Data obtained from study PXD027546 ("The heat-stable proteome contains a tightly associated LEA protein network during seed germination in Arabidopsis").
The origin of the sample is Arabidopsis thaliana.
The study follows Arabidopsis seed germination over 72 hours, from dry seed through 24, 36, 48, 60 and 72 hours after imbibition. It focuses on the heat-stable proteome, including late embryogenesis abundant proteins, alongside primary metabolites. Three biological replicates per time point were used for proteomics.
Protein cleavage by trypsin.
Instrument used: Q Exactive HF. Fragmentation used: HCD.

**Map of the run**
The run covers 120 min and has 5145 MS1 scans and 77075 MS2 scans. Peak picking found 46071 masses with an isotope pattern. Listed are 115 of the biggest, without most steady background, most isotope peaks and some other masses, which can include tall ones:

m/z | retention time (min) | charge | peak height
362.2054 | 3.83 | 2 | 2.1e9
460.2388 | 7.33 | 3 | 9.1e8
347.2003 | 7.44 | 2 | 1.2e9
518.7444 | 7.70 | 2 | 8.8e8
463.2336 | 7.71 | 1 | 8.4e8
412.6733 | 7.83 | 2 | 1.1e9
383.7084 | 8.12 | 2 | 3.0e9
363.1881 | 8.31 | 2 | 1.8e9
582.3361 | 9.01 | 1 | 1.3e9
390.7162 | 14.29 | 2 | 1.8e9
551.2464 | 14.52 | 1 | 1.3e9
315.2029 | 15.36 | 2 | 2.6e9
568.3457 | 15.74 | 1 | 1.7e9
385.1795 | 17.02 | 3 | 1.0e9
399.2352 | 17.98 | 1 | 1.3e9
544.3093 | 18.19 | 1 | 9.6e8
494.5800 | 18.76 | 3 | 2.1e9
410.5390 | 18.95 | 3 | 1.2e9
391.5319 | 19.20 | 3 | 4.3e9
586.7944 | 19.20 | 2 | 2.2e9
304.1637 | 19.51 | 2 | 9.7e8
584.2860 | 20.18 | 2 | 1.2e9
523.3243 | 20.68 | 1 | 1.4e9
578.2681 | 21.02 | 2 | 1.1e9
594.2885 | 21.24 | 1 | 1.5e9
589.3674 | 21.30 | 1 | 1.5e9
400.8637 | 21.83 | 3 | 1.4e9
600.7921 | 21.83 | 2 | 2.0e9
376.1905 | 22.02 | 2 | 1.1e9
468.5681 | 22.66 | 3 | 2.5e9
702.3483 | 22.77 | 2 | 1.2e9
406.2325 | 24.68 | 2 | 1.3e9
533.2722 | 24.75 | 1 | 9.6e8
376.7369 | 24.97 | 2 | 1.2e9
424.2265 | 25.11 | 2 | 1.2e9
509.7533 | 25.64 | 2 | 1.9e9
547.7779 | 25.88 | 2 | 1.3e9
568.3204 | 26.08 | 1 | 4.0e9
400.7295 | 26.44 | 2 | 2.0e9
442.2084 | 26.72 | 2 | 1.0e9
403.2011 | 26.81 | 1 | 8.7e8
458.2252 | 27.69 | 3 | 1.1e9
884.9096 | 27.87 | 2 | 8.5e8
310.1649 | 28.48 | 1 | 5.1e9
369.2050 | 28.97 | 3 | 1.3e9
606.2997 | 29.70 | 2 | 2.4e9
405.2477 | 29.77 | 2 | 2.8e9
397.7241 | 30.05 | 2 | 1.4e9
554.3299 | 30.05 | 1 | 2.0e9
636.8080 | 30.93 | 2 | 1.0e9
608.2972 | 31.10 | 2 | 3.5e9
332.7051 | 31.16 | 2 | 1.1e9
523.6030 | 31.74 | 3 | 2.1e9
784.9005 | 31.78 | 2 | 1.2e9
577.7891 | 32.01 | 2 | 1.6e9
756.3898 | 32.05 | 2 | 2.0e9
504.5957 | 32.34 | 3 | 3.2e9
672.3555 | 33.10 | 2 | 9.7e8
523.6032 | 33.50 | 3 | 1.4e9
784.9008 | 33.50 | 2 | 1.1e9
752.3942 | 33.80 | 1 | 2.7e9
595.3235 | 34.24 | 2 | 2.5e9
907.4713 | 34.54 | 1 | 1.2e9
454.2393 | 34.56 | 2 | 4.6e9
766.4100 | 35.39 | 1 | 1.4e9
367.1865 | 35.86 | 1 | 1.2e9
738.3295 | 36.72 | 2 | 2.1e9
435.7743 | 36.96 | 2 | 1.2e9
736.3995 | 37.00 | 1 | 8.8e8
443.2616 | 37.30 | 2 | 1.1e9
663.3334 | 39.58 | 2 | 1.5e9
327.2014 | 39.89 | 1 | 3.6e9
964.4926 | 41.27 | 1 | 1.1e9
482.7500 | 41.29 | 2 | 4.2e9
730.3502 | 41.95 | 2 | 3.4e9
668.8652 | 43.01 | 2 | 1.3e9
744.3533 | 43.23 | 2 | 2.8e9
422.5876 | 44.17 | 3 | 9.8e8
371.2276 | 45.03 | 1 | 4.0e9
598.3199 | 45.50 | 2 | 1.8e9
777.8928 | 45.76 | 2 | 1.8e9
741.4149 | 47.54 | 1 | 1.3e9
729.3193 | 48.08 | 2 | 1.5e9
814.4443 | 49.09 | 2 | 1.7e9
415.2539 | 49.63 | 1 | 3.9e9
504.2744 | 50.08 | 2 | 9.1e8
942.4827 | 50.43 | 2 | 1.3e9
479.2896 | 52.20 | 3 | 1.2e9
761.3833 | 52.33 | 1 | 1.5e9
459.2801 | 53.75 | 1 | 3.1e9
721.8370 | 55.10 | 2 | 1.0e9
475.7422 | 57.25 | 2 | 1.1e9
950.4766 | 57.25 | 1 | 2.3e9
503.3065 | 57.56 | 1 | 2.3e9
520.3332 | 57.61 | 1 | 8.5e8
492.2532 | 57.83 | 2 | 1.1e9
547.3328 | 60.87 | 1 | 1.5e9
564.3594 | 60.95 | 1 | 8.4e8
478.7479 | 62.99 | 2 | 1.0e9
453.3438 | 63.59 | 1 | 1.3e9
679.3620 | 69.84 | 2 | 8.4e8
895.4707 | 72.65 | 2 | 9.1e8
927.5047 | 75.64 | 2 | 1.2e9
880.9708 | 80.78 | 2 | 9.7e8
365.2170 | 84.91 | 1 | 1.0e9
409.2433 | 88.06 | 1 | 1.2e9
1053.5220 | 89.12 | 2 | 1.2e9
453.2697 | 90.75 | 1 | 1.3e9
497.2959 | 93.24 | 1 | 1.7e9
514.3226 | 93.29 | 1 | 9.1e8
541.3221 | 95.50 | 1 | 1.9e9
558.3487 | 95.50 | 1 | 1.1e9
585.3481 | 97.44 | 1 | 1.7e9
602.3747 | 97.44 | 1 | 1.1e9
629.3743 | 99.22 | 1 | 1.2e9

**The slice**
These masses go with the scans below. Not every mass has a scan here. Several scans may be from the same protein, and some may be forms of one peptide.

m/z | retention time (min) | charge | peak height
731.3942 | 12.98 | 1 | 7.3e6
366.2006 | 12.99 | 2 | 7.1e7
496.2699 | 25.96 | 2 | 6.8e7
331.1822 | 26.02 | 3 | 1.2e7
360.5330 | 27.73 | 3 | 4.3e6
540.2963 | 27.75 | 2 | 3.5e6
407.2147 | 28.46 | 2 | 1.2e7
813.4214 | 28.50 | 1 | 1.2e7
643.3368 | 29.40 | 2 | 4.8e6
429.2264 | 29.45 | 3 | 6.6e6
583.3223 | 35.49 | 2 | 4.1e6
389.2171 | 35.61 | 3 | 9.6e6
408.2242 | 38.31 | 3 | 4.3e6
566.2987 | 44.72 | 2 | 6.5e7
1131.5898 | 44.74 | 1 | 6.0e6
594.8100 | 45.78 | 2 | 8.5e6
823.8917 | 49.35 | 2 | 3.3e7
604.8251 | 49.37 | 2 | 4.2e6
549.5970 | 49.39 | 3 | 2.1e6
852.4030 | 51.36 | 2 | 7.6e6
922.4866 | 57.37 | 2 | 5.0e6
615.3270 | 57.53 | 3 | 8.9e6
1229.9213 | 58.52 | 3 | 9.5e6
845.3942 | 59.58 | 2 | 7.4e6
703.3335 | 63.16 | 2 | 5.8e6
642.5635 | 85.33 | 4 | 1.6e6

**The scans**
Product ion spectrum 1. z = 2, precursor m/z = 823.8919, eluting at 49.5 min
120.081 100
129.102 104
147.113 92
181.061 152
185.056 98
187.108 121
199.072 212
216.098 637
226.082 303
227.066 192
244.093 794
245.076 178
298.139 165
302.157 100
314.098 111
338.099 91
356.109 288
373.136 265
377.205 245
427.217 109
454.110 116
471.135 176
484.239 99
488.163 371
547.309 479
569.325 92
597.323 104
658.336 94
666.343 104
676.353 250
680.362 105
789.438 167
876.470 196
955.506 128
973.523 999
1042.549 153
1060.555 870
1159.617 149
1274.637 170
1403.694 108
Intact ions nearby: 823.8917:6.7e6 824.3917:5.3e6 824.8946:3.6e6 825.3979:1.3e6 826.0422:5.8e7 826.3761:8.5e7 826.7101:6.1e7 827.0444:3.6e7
Peaks accounted for:
* 129.102 = y1-H2O+
* 147.113 = y1+
* 187.108 = internal VS
* 216.098 = a2+
* 226.082 = b2-H2O+
* 227.066 = b2-NH3+
* 244.093 = b2+
* 245.076 = internal ED
* 356.109 = b3-NH3+
* 373.136 = b3+
* 377.205 = y3+
* 427.217 = internal PSLE
* 471.135 = b4-NH3+
* 484.239 = internal PSLEG
* 488.163 = b4+
* 547.309 = y5+
* 597.323 = internal PSLEGL
* 676.353 = y6+
* 789.438 = y7+
* 876.470 = y8+
* 955.506 = y9-H2O+
* 973.523 = y9+
* 1042.549 = y10-H2O+
* 1060.555 = y10+
* 1159.617 = y11+
* 1403.694 = y13+
Candidates:
1. NEEDVSPSLEGLTEK: 0.99

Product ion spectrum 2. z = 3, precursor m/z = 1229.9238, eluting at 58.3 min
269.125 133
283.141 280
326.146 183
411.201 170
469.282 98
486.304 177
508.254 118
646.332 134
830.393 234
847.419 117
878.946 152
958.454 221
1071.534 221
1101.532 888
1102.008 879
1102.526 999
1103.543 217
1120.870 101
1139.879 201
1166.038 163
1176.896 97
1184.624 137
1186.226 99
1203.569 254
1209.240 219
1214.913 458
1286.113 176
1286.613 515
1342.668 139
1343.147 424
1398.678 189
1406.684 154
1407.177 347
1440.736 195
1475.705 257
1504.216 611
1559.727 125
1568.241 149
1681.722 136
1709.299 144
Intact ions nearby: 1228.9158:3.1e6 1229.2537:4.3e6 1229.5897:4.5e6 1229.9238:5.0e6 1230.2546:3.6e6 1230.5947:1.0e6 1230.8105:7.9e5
Peaks accounted for: none
Candidates: no confident match

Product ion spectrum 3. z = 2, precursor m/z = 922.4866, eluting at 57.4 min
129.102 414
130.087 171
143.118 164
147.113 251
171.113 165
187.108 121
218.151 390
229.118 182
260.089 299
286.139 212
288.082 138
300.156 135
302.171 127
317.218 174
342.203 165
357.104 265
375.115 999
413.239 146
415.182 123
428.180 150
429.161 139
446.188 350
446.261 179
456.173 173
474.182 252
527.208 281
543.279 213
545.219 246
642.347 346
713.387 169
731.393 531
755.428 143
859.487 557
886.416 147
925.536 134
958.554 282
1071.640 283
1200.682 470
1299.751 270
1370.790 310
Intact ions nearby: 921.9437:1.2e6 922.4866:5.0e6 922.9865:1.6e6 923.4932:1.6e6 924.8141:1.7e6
Peaks accounted for:
* 129.102 = y1-H2O+
* 130.087 = y1-NH3+
* 143.118 = internal VA-CO
* 147.113 = y1+
* 171.113 = internal VA
* 218.151 = y2+
* 229.118 = internal VE
* 260.089 = b3+
* 286.139 = internal DVA
* 288.082 = internal GDD
* 300.156 = internal AVE
* 317.218 = y3+
* 342.203 = internal VEL
* 357.104 = b4-H2O+
* 375.115 = b4+
* 413.239 = internal AVEL
* 415.182 = internal GEVE
* 446.188 = a5+
* 446.261 = y4+
* 456.173 = b5-H2O+
* 474.182 = b5+
* 527.208 = b6-H2O+
* 545.219 = b6+
* 713.387 = y7-H2O+
* 731.393 = y7+
* 859.487 = y8+
* 886.416 = b9+
* 958.554 = y9+
* 1071.640 = y10+
* 1200.682 = y11+
* 1299.751 = y12+
* 1370.790 = y13+
Candidates:
1. SGDDVAVELVKGEVEVAK: 0.99

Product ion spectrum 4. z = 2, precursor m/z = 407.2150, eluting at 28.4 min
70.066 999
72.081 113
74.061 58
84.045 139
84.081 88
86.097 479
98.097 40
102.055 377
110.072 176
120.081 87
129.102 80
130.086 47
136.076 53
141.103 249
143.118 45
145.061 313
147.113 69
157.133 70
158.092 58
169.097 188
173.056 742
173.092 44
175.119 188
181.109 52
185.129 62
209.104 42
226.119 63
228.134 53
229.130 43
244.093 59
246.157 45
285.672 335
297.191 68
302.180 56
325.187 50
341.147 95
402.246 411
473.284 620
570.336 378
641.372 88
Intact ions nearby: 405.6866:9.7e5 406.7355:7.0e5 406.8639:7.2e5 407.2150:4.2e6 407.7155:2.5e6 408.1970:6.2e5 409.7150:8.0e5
Peaks accounted for:
* 70.066 = imm(P)
* 72.081 = imm(V)
* 84.045 = imm(E-H2O)
* 102.055 = imm(E)
* 141.103 = internal AP-CO
* 145.061 = a1+
* 158.092 = y1-NH3+
* 169.097 = internal AP
* 173.056 = b1+
* 175.119 = y1+
* 226.119 = internal PAG
* 228.134 = internal AGV
* 229.130 = y2-NH3+
* 244.093 = b2+
* 246.157 = y2+
* 285.672 = y6++
* 325.187 = internal PAGV
* 341.147 = b3+
* 402.246 = y4+
* 473.284 = y5+
* 570.336 = y6+
* 641.372 = y7+
Candidates:
1. [Carbamyl]-EAPAGVAR: 0.90

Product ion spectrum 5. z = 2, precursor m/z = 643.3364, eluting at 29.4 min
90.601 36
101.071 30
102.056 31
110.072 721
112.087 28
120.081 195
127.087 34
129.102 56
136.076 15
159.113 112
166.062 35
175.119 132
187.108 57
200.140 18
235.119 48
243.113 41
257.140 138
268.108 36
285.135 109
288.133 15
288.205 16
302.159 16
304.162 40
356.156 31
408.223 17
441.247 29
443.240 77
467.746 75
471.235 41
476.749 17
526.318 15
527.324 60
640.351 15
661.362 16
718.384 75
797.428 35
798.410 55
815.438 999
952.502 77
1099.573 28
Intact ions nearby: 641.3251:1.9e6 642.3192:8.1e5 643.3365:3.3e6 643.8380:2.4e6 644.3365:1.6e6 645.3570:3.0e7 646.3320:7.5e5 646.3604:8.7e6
Peaks accounted for:
* 110.072 = imm(H)
* 112.087 = imm(R-NH3)
* 120.081 = imm(F)
* 159.113 = a2+
* 175.119 = y1+
* 187.108 = b2+
* 235.119 = internal HP
* 257.140 = internal FH-CO
* 285.135 = internal FH
* 356.156 = internal PGSN
* 408.223 = y8++
* 443.240 = a4+
* 467.746 = y9-H2O++
* 471.235 = b4+
* 476.749 = y9++
* 661.362 = y6+
* 718.384 = y7+
* 797.428 = y8-H2O+
* 798.410 = y8-NH3+
* 815.438 = y8+
* 952.502 = y9+
* 1099.573 = y10+
Candidates:
1. SVFHPGSNIATR: 0.99

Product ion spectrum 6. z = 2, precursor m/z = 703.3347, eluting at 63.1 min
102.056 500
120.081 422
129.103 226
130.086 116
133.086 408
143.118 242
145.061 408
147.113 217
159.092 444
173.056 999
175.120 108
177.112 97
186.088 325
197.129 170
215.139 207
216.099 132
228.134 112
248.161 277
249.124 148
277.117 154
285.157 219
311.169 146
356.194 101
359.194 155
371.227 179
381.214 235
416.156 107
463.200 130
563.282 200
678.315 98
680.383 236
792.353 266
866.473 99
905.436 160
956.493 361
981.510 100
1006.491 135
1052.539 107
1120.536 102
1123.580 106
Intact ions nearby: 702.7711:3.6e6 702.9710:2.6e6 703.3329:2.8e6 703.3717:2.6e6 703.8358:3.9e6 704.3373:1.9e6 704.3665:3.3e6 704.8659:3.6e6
Peaks accounted for:
* 102.056 = imm(E)
* 129.103 = y1-H2O+
* 130.086 = y1-NH3+
* 145.061 = a1+
* 147.113 = y1+
* 159.092 = imm(W)
* 173.056 = b1+
* 248.161 = y2+
* 359.194 = y3-H2O+
* 416.156 = internal NDW
* 563.282 = y4+
* 678.315 = y5+
* 792.353 = y6+
* 905.436 = y7+
* 1006.491 = y8+
* 1120.536 = y9+
Candidates:
1. [Carbamyl]-EINTLNDWETK: 0.90

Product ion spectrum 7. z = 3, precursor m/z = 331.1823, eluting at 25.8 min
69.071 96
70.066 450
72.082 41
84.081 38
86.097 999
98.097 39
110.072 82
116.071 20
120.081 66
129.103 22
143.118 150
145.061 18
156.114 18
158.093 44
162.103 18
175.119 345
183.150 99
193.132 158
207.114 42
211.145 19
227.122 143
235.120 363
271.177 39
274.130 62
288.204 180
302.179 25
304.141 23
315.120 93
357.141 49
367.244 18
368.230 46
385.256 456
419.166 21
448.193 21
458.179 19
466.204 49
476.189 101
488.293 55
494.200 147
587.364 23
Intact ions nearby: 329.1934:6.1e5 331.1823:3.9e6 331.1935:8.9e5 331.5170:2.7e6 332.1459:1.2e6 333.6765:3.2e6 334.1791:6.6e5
Peaks accounted for:
* 70.066 = imm(P)
* 86.097 = imm(L/I)
* 110.072 = imm(H)
* 158.093 = y1-NH3+
* 175.119 = y1+
* 183.150 = internal IP-CO
* 193.132 = y3++
* 211.145 = internal IP
* 235.120 = b2+
* 271.177 = y2-NH3+
* 288.204 = y2+
* 357.141 = internal PSDG
* 367.244 = y3-H2O+
* 368.230 = y3-NH3+
* 385.256 = y3+
* 419.166 = b4-H2O+
* 466.204 = a5+
* 476.189 = b5-H2O+
* 494.200 = b5+
Candidates:
1. HPSDGIPLR: 0.98

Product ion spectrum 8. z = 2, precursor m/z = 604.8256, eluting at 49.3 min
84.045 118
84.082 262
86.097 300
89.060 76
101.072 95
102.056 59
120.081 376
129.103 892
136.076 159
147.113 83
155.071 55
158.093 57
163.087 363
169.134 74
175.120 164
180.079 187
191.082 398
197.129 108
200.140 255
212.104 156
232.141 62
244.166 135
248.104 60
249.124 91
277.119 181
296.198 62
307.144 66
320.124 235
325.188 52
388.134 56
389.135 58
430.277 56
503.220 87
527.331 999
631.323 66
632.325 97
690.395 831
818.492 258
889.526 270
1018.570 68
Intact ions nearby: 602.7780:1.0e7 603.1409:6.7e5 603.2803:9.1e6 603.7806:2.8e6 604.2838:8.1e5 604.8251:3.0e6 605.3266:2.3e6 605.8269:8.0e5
Peaks accounted for:
* 84.045 = imm(E-H2O)
* 84.082 = imm(K-NH3)
* 102.056 = imm(E)
* 120.081 = imm(F)
* 136.076 = imm(Y)
* 158.093 = y1-NH3+
* 163.087 = a1+
* 169.134 = internal PV-CO
* 175.120 = y1+
* 191.082 = b1+
* 197.129 = internal PV
* 200.140 = internal AK
* 232.141 = y2+
* 296.198 = internal PVV
* 320.124 = b2+
* 430.277 = y4+
* 527.331 = y5+
* 690.395 = y6+
* 818.492 = y7+
* 889.526 = y8+
* 1018.570 = y9+
Candidates:
1. [Carbamyl]-FEAKYPVVGR: 0.90

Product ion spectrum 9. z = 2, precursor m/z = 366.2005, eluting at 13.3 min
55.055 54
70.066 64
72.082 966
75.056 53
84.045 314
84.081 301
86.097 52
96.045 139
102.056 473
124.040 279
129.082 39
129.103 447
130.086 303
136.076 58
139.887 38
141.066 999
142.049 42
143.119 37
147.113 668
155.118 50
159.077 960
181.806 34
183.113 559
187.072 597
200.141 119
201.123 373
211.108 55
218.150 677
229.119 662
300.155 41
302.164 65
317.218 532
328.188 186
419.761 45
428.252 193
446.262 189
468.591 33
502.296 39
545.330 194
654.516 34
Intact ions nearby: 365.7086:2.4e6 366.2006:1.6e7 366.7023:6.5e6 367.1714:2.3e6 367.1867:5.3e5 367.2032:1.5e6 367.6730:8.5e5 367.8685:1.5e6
Against scan 3, this peptide measures about 1112.57 Da lighter. Recurring here: that scan's y1+, y2+, y3+ and y4+.
Peaks accounted for:
* 72.082 = imm(V)
* 84.045 = imm(E-H2O)
* 84.081 = imm(K-NH3)
* 102.056 = imm(E)
* 129.103 = y1-H2O+
* 130.086 = y1-NH3+
* 147.113 = y1+
* 159.077 = a2+
* 187.072 = b2+
* 200.141 = y2-H2O+
* 201.123 = y2-NH3+
* 211.108 = internal EV-H2O
* 218.150 = y2+
* 229.119 = internal EV
* 300.155 = internal EVA
* 317.218 = y3+
* 328.188 = internal VEV
* 428.252 = y4-H2O+
* 446.262 = y4+
* 545.330 = y5+
Candidates:
1. GEVEVAK: 0.99

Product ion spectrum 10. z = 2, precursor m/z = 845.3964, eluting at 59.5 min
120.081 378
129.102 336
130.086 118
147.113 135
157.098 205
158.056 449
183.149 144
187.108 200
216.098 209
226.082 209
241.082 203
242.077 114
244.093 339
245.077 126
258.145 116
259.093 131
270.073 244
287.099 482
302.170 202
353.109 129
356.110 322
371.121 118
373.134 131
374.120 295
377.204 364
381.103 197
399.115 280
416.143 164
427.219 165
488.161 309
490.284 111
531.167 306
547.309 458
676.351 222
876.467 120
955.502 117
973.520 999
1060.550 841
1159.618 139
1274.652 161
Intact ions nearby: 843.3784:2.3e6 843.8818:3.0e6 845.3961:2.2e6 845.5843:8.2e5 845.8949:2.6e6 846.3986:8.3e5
Relative to scan 1, the neutral mass is about 43.01 Da heavier. The peaks in common include scan 1's y1+, y3+, y5+, y6+, y8+, y9+, y10+ and y11+. Shifted by that mass: that scan's b2+ to 287.099, b3+ to 416.143, b4+ to 531.167.
Peaks accounted for:
* 129.102 = y1-H2O+
* 130.086 = y1-NH3+
* 147.113 = y1+
* 158.056 = b1+
* 187.108 = internal VS
* 241.082 = internal EE-H2O
* 245.077 = internal ED
* 258.145 = y2-H2O+
* 259.093 = internal EE
* 270.073 = b2-NH3+
* 287.099 = b2+
* 356.110 = internal EED-H2O
* 374.120 = internal EED
* 377.204 = y3+
* 399.115 = b3-NH3+
* 416.143 = b3+
* 427.219 = internal PSLE
* 490.284 = y4+
* 531.167 = b4+
* 547.309 = y5+
* 676.351 = y6+
* 876.467 = y8+
* 955.502 = y9-H2O+
* 973.520 = y9+
* 1060.550 = y10+
* 1159.618 = y11+
* 1274.652 = y12+
Candidates:
1. [Carbamyl]-NEEDVSPSLEGLTEK: 0.80

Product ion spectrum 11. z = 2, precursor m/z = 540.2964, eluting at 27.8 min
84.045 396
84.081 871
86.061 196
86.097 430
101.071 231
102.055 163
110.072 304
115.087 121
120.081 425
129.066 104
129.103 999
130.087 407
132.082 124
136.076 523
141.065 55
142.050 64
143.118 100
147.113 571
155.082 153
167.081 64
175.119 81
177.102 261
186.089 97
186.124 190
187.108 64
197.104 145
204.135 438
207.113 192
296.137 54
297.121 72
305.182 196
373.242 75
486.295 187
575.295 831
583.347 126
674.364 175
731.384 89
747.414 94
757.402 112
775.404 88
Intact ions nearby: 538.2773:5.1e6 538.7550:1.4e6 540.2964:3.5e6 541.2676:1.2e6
Peaks accounted for:
* 84.081 = imm(K-NH3)
* 120.081 = imm(F)
* 129.103 = y1-H2O+
* 130.087 = y1-NH3+
* 147.113 = y1+
* 186.124 = y2-H2O+
* 187.108 = y2-NH3+
* 197.104 = b2-NH3+
* 204.135 = y2+
* 305.182 = y3+
* 575.295 = b5+
* 674.364 = b6+
* 747.414 = a7+
* 757.402 = b7-H2O+
* 775.404 = b7+
Candidates:
1. GRVFDVTTGK: 0.99

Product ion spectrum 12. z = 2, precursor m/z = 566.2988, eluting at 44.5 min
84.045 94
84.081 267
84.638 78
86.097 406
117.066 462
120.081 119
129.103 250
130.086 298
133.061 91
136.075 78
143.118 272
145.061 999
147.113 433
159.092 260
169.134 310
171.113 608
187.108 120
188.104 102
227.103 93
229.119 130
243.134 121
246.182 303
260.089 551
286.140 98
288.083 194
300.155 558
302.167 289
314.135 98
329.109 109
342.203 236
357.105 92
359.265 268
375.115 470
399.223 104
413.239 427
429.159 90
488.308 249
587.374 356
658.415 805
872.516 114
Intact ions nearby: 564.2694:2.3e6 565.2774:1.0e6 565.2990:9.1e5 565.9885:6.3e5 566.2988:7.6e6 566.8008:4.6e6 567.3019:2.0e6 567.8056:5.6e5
Compared with scan 3, the neutral mass is about 712.38 Da lighter. Shared peaks include scan 3's b3+, b4+ and y1+. Moved by the same mass: scan 3's y9+ to 246.182 (y2+ here), y10+ to 359.265 (y3+ here), y11+ to 488.308 (y4+ here), y12+ to 587.374 (y5+ here), y13+ to 658.415 (y6+ here).
Peaks accounted for:
* 84.045 = imm(E-H2O)
* 84.081 = imm(K-NH3)
* 86.097 = imm(L/I)
* 117.066 = a2+
* 129.103 = y1-H2O+
* 130.086 = y1-NH3+
* 143.118 = internal VA-CO
* 145.061 = b2+
* 147.113 = y1+
* 171.113 = internal VA
* 229.119 = internal VE
* 243.134 = internal EL
* 246.182 = y2+
* 260.089 = b3+
* 286.140 = internal DVA
* 288.083 = internal GDD
* 300.155 = internal AVE
* 342.203 = internal VEL
* 357.105 = b4-H2O+
* 359.265 = y3+
* 375.115 = b4+
* 399.223 = internal VAVE
* 413.239 = internal AVEL
* 488.308 = y4+
* 587.374 = y5+
* 658.415 = y6+
* 872.516 = y8+
Candidates:
1. SGDDVAVELVK: 0.99

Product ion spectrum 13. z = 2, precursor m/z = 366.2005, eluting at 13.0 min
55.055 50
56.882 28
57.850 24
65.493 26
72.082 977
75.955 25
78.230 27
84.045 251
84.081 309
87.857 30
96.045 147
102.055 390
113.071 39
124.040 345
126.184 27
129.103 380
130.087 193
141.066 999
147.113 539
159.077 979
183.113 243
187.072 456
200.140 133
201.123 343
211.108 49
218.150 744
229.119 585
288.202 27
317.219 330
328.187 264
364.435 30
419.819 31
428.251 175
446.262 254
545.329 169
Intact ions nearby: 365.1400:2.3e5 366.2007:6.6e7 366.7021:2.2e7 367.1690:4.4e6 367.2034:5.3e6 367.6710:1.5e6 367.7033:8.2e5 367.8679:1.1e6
The same precursor as scan 9 and at about the same time. Recurring here: scan 9's b2+, y1+, y2+, y3+, y4+ and y5+.
Peaks accounted for:
* 72.082 = imm(V)
* 84.045 = imm(E-H2O)
* 84.081 = imm(K-NH3)
* 102.055 = imm(E)
* 129.103 = y1-H2O+
* 130.087 = y1-NH3+
* 147.113 = y1+
* 159.077 = a2+
* 187.072 = b2+
* 200.140 = y2-H2O+
* 201.123 = y2-NH3+
* 211.108 = internal EV-H2O
* 218.150 = y2+
* 229.119 = internal EV
* 317.219 = y3+
* 328.187 = internal VEV
* 428.251 = y4-H2O+
* 446.262 = y4+
* 545.329 = y5+
Candidates:
1. GEVEVAK: 0.99

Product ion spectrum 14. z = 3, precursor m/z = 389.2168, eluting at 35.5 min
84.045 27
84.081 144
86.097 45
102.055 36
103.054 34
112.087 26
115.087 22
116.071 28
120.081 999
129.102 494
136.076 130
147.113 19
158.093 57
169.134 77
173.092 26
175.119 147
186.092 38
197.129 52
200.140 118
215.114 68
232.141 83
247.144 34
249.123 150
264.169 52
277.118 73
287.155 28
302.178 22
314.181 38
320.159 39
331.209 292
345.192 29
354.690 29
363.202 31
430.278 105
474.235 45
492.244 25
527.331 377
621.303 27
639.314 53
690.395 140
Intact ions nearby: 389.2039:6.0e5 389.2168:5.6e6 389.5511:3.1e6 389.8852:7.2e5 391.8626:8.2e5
Compared with scan 8, the neutral mass is about 43.01 Da lighter. Shared peaks include that scan's y1+, y2+, y4+, y5+ and y6+. Shifted by that mass: scan 8's b2+ to 277.118.
Peaks accounted for:
* 84.045 = imm(E-H2O)
* 84.081 = imm(K-NH3)
* 102.055 = imm(E)
* 112.087 = imm(R-NH3)
* 120.081 = imm(F)
* 136.076 = imm(Y)
* 158.093 = y1-NH3+
* 169.134 = internal PV-CO
* 175.119 = y1+
* 197.129 = internal PV
* 200.140 = internal AK
* 215.114 = y2-NH3+
* 232.141 = y2+
* 249.123 = a2+
* 264.169 = y5++
* 277.118 = b2+
* 314.181 = y3-NH3+
* 320.159 = b5++
* 331.209 = y3+
* 363.202 = internal AKY
* 430.278 = y4+
* 492.244 = internal EAKY
* 527.331 = y5+
* 621.303 = b5-H2O+
* 639.314 = b5+
* 690.395 = y6+
Candidates:
1. FEAKYPVVGR: 0.99

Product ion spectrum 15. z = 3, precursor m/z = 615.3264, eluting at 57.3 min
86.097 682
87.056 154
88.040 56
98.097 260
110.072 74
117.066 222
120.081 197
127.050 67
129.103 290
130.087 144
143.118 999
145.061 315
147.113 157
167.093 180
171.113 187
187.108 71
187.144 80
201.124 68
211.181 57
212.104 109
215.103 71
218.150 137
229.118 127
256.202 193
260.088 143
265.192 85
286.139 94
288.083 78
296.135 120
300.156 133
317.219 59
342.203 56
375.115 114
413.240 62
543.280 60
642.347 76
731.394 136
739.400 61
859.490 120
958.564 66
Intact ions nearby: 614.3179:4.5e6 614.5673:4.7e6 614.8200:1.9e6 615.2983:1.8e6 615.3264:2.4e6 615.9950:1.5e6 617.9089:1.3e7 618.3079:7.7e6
Same neutral mass as scan 3, at another charge and at about the same time. The peaks in common include that scan's b3+, b4+, y1+, y2+, y3+, y7+, y8+ and y9+.
Peaks accounted for:
* 86.097 = imm(L/I)
* 88.040 = imm(D)
* 117.066 = a2+
* 127.050 = b2-H2O+
* 129.103 = y1-H2O+
* 130.087 = y1-NH3+
* 145.061 = b2+
* 147.113 = y1+
* 201.124 = y2-NH3+
* 218.150 = y2+
* 260.088 = b3+
* 286.139 = internal DVA
* 288.083 = internal GDD
* 300.156 = internal AVE
* 317.219 = y3+
* 342.203 = internal VEL
* 375.115 = b4+
* 413.240 = internal AVEL
* 731.394 = y7+
* 859.490 = y8+
* 958.564 = y9+
Candidates:
1. SGDDVAVELVKGEVEVAK: 0.99

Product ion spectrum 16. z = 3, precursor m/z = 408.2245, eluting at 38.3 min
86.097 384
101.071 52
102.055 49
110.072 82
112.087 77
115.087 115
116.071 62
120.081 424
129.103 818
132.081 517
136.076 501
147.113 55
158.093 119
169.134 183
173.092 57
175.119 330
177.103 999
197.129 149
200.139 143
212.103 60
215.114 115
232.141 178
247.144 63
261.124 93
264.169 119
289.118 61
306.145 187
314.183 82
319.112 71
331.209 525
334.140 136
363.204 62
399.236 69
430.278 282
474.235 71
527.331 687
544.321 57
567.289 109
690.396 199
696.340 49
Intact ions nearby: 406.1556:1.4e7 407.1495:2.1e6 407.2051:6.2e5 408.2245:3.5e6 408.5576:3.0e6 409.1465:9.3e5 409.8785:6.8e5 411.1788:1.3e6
Compared with scan 14, this peptide measures about 57.02 Da heavier. Shared peaks include that scan's y1+, y2+, y3+, y4+, y5+, y5++ and y6+. Moved by the same mass: scan 14's b2+ to 334.140, b5+ to 696.340.
Peaks accounted for:
* 102.055 = imm(E)
* 112.087 = imm(R-NH3)
* 120.081 = imm(F)
* 136.076 = imm(Y)
* 158.093 = y1-NH3+
* 169.134 = internal PV-CO
* 175.119 = y1+
* 177.103 = a1+
* 197.129 = internal PV
* 200.139 = internal AK
* 215.114 = y2-NH3+
* 232.141 = y2+
* 261.124 = internal YP
* 264.169 = y5++
* 306.145 = a2+
* 314.183 = y3-NH3+
* 331.209 = y3+
* 334.140 = b2+
* 363.204 = internal AKY
* 430.278 = y4+
* 527.331 = y5+
* 690.396 = y6+
* 696.340 = b5+
Candidates:
1. [Carbamidomethyl]-FEAKYPVVGR: 0.55
2. FE[Carbamidomethyl]AKYPVVGR: 0.15

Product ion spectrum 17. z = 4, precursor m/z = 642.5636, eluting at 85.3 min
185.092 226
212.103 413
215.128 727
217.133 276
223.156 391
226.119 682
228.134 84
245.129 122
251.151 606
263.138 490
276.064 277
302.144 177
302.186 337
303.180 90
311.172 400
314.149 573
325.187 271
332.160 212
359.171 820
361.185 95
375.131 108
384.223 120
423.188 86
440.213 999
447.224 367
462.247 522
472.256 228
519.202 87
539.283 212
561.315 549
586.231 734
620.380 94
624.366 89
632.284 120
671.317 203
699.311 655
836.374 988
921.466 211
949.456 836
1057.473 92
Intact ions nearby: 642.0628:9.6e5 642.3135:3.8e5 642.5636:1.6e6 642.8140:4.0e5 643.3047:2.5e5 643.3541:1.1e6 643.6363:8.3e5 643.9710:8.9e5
Peaks accounted for: none
Candidates: unknown

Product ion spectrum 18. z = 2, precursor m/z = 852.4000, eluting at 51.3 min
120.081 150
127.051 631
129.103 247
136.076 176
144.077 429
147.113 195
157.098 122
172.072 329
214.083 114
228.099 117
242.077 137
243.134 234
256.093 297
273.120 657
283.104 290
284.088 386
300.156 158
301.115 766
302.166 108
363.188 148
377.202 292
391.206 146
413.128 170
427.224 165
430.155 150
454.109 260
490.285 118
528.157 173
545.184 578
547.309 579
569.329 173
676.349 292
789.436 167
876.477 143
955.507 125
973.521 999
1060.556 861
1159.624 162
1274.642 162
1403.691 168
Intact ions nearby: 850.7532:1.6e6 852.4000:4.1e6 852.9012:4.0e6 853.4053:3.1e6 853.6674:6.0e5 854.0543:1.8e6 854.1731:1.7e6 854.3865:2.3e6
Peaks accounted for:
* 129.103 = y1-H2O+
* 147.113 = y1+
* 243.134 = internal LE
* 273.120 = a2+
* 283.104 = b2-H2O+
* 284.088 = b2-NH3+
* 300.156 = internal LEG
* 301.115 = b2+
* 377.202 = y3+
* 413.128 = b3-NH3+
* 430.155 = b3+
* 490.285 = y4+
* 528.157 = b4-NH3+
* 545.184 = b4+
* 547.309 = y5+
* 676.349 = y6+
* 789.436 = y7+
* 876.477 = y8+
* 955.507 = y9-H2O+
* 973.521 = y9+
* 1060.556 = y10+
* 1159.624 = y11+
* 1274.642 = y12+
* 1403.691 = y13+
Candidates:
1. NE[Carbamidomethyl]EDVSPSLEGLTEK: 0.45
2. [Carbamidomethyl]-NEEDVSPSLEGLTEK: 0.25

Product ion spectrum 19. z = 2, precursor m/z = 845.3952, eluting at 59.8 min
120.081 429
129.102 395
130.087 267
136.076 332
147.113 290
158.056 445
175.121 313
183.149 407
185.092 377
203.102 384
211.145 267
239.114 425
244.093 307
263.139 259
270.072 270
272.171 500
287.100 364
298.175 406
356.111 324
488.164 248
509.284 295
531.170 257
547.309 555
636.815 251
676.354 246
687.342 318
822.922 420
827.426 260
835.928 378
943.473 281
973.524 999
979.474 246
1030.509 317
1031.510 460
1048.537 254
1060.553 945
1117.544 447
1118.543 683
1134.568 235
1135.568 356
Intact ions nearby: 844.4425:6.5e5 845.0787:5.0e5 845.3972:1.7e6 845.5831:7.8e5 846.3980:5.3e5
Against scan 1, the neutral mass is about 43.01 Da heavier. Recurring here: scan 1's y1+, y5+, y6+, y9+ and y10+. Shifted by that mass: scan 1's b2+ to 287.100, b4+ to 531.170.
Peaks accounted for:
* 129.102 = y1-H2O+
* 130.087 = y1-NH3+
* 147.113 = y1+
* 158.056 = b1+
* 270.072 = b2-NH3+
* 287.100 = b2+
* 298.175 = internal PSL
* 531.170 = b4+
* 547.309 = y5+
* 676.354 = y6+
* 973.524 = y9+
* 1060.553 = y10+
Candidates:
1. [Carbamyl]-NEEDVSPSLEGLTEK: 0.80

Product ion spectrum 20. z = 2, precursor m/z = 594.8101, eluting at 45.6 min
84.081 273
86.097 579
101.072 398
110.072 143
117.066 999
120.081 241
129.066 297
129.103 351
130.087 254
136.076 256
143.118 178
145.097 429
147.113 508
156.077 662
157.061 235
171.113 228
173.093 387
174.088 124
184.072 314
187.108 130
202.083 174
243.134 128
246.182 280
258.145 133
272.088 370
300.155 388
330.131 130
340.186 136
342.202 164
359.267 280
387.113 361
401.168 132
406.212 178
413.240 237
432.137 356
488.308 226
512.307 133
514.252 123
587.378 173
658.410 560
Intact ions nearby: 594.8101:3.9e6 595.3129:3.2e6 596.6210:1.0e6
Against scan 12, this peptide measures about 57.02 Da heavier. Shared peaks include that scan's y1+, y2+, y3+, y4+, y5+ and y6+. Moved by the same mass: that scan's b2+ to 202.083, b4+ to 432.137.
Peaks accounted for:
* 84.081 = imm(K-NH3)
* 86.097 = imm(L/I)
* 117.066 = a1+
* 129.103 = y1-H2O+
* 130.087 = y1-NH3+
* 143.118 = internal VA-CO
* 147.113 = y1+
* 171.113 = internal VA
* 174.088 = a2+
* 184.072 = b2-H2O+
* 202.083 = b2+
* 243.134 = internal EL
* 246.182 = y2+
* 300.155 = internal AVE
* 330.131 = internal DDV
* 342.202 = internal VEL
* 359.267 = y3+
* 401.168 = internal DDVA
* 413.240 = internal AVEL
* 432.137 = b4+
* 488.308 = y4+
* 587.378 = y5+
* 658.410 = y6+
Candidates:
1. [Carbamidomethyl]-SGDDVAVELVK: 0.70

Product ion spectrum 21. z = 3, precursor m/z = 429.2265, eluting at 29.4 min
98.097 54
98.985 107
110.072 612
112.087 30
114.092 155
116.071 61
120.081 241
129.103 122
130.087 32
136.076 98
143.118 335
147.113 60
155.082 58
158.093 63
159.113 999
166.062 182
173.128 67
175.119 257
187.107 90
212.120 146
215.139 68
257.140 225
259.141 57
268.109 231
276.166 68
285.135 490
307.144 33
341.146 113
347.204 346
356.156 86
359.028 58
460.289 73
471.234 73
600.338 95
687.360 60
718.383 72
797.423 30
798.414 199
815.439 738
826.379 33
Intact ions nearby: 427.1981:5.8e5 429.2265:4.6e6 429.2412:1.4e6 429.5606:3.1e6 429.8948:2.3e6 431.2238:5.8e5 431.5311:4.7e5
The same neutral mass as scan 5, in a different charge state and at about the same time. Recurring here: that scan's b2+, b4+, y1+, y7+ and y8+.
Peaks accounted for:
* 110.072 = imm(H)
* 112.087 = imm(R-NH3)
* 120.081 = imm(F)
* 155.082 = internal PG
* 158.093 = y1-NH3+
* 159.113 = a2+
* 175.119 = y1+
* 187.107 = b2+
* 257.140 = internal FH-CO
* 259.141 = y2-NH3+
* 276.166 = y2+
* 285.135 = internal FH
* 347.204 = y3+
* 356.156 = internal PGSN
* 460.289 = y4+
* 471.234 = b4+
* 718.383 = y7+
* 797.423 = y8-H2O+
* 798.414 = y8-NH3+
* 815.439 = y8+
* 826.379 = b8+
Candidates:
1. SVFHPGSNIATR: 0.99

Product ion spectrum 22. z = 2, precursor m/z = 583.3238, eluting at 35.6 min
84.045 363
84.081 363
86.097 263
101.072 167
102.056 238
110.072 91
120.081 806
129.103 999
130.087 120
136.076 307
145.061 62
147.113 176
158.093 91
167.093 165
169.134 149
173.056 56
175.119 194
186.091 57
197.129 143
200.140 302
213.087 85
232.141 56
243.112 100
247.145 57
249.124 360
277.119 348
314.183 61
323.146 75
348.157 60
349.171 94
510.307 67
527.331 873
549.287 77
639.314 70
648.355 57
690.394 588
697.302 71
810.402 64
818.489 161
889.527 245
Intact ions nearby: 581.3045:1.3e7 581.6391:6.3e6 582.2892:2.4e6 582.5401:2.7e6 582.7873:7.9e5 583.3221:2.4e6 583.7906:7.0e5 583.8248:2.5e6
Same neutral mass as scan 14, at another charge and at about the same time. Recurring here: that scan's b2+, b5+, y1+, y2+, y5+ and y6+.
Peaks accounted for:
* 84.045 = imm(E-H2O)
* 84.081 = imm(K-NH3)
* 102.056 = imm(E)
* 120.081 = imm(F)
* 136.076 = imm(Y)
* 158.093 = y1-NH3+
* 169.134 = internal PV-CO
* 175.119 = y1+
* 197.129 = internal PV
* 200.140 = internal AK
* 232.141 = y2+
* 249.124 = a2+
* 277.119 = b2+
* 314.183 = y3-NH3+
* 348.157 = b3+
* 510.307 = y5-NH3+
* 527.331 = y5+
* 639.314 = b5+
* 690.394 = y6+
* 818.489 = y7+
* 889.527 = y8+
Candidates:
1. FEAKYPVVGR: 0.99

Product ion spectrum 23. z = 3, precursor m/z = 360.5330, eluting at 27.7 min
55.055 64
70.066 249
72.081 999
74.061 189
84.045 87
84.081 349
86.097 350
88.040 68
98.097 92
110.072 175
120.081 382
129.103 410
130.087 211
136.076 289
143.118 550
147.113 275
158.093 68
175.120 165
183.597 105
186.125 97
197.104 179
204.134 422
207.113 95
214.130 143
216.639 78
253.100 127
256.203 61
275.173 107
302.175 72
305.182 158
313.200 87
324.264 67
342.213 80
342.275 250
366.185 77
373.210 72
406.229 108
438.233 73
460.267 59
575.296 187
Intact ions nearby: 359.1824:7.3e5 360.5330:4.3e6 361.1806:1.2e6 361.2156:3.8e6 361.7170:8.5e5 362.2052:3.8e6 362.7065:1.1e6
The same neutral mass as scan 11, at another charge and at about the same time. Shared peaks include scan 11's b5+, y1+, y2+ and y3+.
Peaks accounted for:
* 72.081 = imm(V)
* 74.061 = y1++
* 84.081 = imm(K-NH3)
* 88.040 = imm(D)
* 120.081 = imm(F)
* 129.103 = y1-H2O+
* 130.087 = y1-NH3+
* 147.113 = y1+
* 186.125 = y2-H2O+
* 197.104 = b2-NH3+
* 204.134 = y2+
* 214.130 = b2+
* 305.182 = y3+
* 313.200 = b3+
* 406.229 = y4+
* 460.267 = b4+
* 575.296 = b5+
Candidates:
1. GRVFDVTTGK: 0.99

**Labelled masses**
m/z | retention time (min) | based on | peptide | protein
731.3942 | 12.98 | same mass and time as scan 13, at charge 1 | GEVEVAK | hypothetical protein (A0A384KII4)
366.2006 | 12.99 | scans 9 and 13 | GEVEVAK | hypothetical protein (A0A384KII4)
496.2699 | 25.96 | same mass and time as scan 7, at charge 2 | HPSDGIPLR | hypothetical protein (A0A384KII4)
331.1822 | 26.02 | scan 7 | HPSDGIPLR | hypothetical protein (A0A384KII4)
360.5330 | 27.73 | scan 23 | GRVFDVTTGK | MP3
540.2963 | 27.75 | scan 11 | GRVFDVTTGK | MP3
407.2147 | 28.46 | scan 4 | [Carbamyl]-EAPAGVAR | hypothetical protein (A0A384KII4)
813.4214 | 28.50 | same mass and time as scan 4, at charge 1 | [Carbamyl]-EAPAGVAR | hypothetical protein (A0A384KII4)
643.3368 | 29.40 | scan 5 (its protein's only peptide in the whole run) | SVFHPGSNIATR | DRMH1 (rests on one peptide)
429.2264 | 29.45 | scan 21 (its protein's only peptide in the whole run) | SVFHPGSNIATR | DRMH1 (rests on one peptide)
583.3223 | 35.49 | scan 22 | FEAKYPVVGR | MP3
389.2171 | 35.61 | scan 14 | FEAKYPVVGR | MP3
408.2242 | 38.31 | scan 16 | [Carbamidomethyl]-FEAKYPVVGR (uncertain) | MP3, if the peptide is right
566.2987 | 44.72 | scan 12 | SGDDVAVELVK | hypothetical protein (A0A384KII4)
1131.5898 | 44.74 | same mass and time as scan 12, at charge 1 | SGDDVAVELVK | hypothetical protein (A0A384KII4)
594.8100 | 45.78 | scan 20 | [Carbamidomethyl]-SGDDVAVELVK (uncertain) | hypothetical protein (A0A384KII4), if the peptide is right
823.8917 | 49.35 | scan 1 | NEEDVSPSLEGLTEK | MP3
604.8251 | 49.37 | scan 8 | [Carbamyl]-FEAKYPVVGR | MP3
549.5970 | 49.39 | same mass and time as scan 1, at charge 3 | NEEDVSPSLEGLTEK | MP3
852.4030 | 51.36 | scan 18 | NE[Carbamidomethyl]EDVSPSLEGLTEK (only a guess) | MP3, if the peptide is right
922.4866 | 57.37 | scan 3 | SGDDVAVELVKGEVEVAK | hypothetical protein (A0A384KII4)
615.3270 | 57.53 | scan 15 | SGDDVAVELVKGEVEVAK | hypothetical protein (A0A384KII4)
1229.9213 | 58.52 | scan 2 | unknown | -
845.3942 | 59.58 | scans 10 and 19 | [Carbamyl]-NEEDVSPSLEGLTEK (uncertain) | MP3, if the peptide is right
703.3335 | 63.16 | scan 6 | [Carbamyl]-EINTLNDWETK | MP3
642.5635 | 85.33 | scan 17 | unknown | -

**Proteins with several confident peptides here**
- Scans 1, 6, 8, 11, 14, 22 and 23: 4 peptides of Probable steroid-binding protein 3 (MP3, Q9SK39). These scans cover residues 26-35 and 62-97 of its 100 residues. Scans 10, 16, 18 and 19 may belong here too.
- Scans 3, 4, 7, 9, 12, 13 and 15: 5 peptides of hypothetical protein (AXX17_At3g09720, A0A384KII4). These scans cover residues 59-67 and 114-139 of its 149 residues. Scan 20 may belong here too.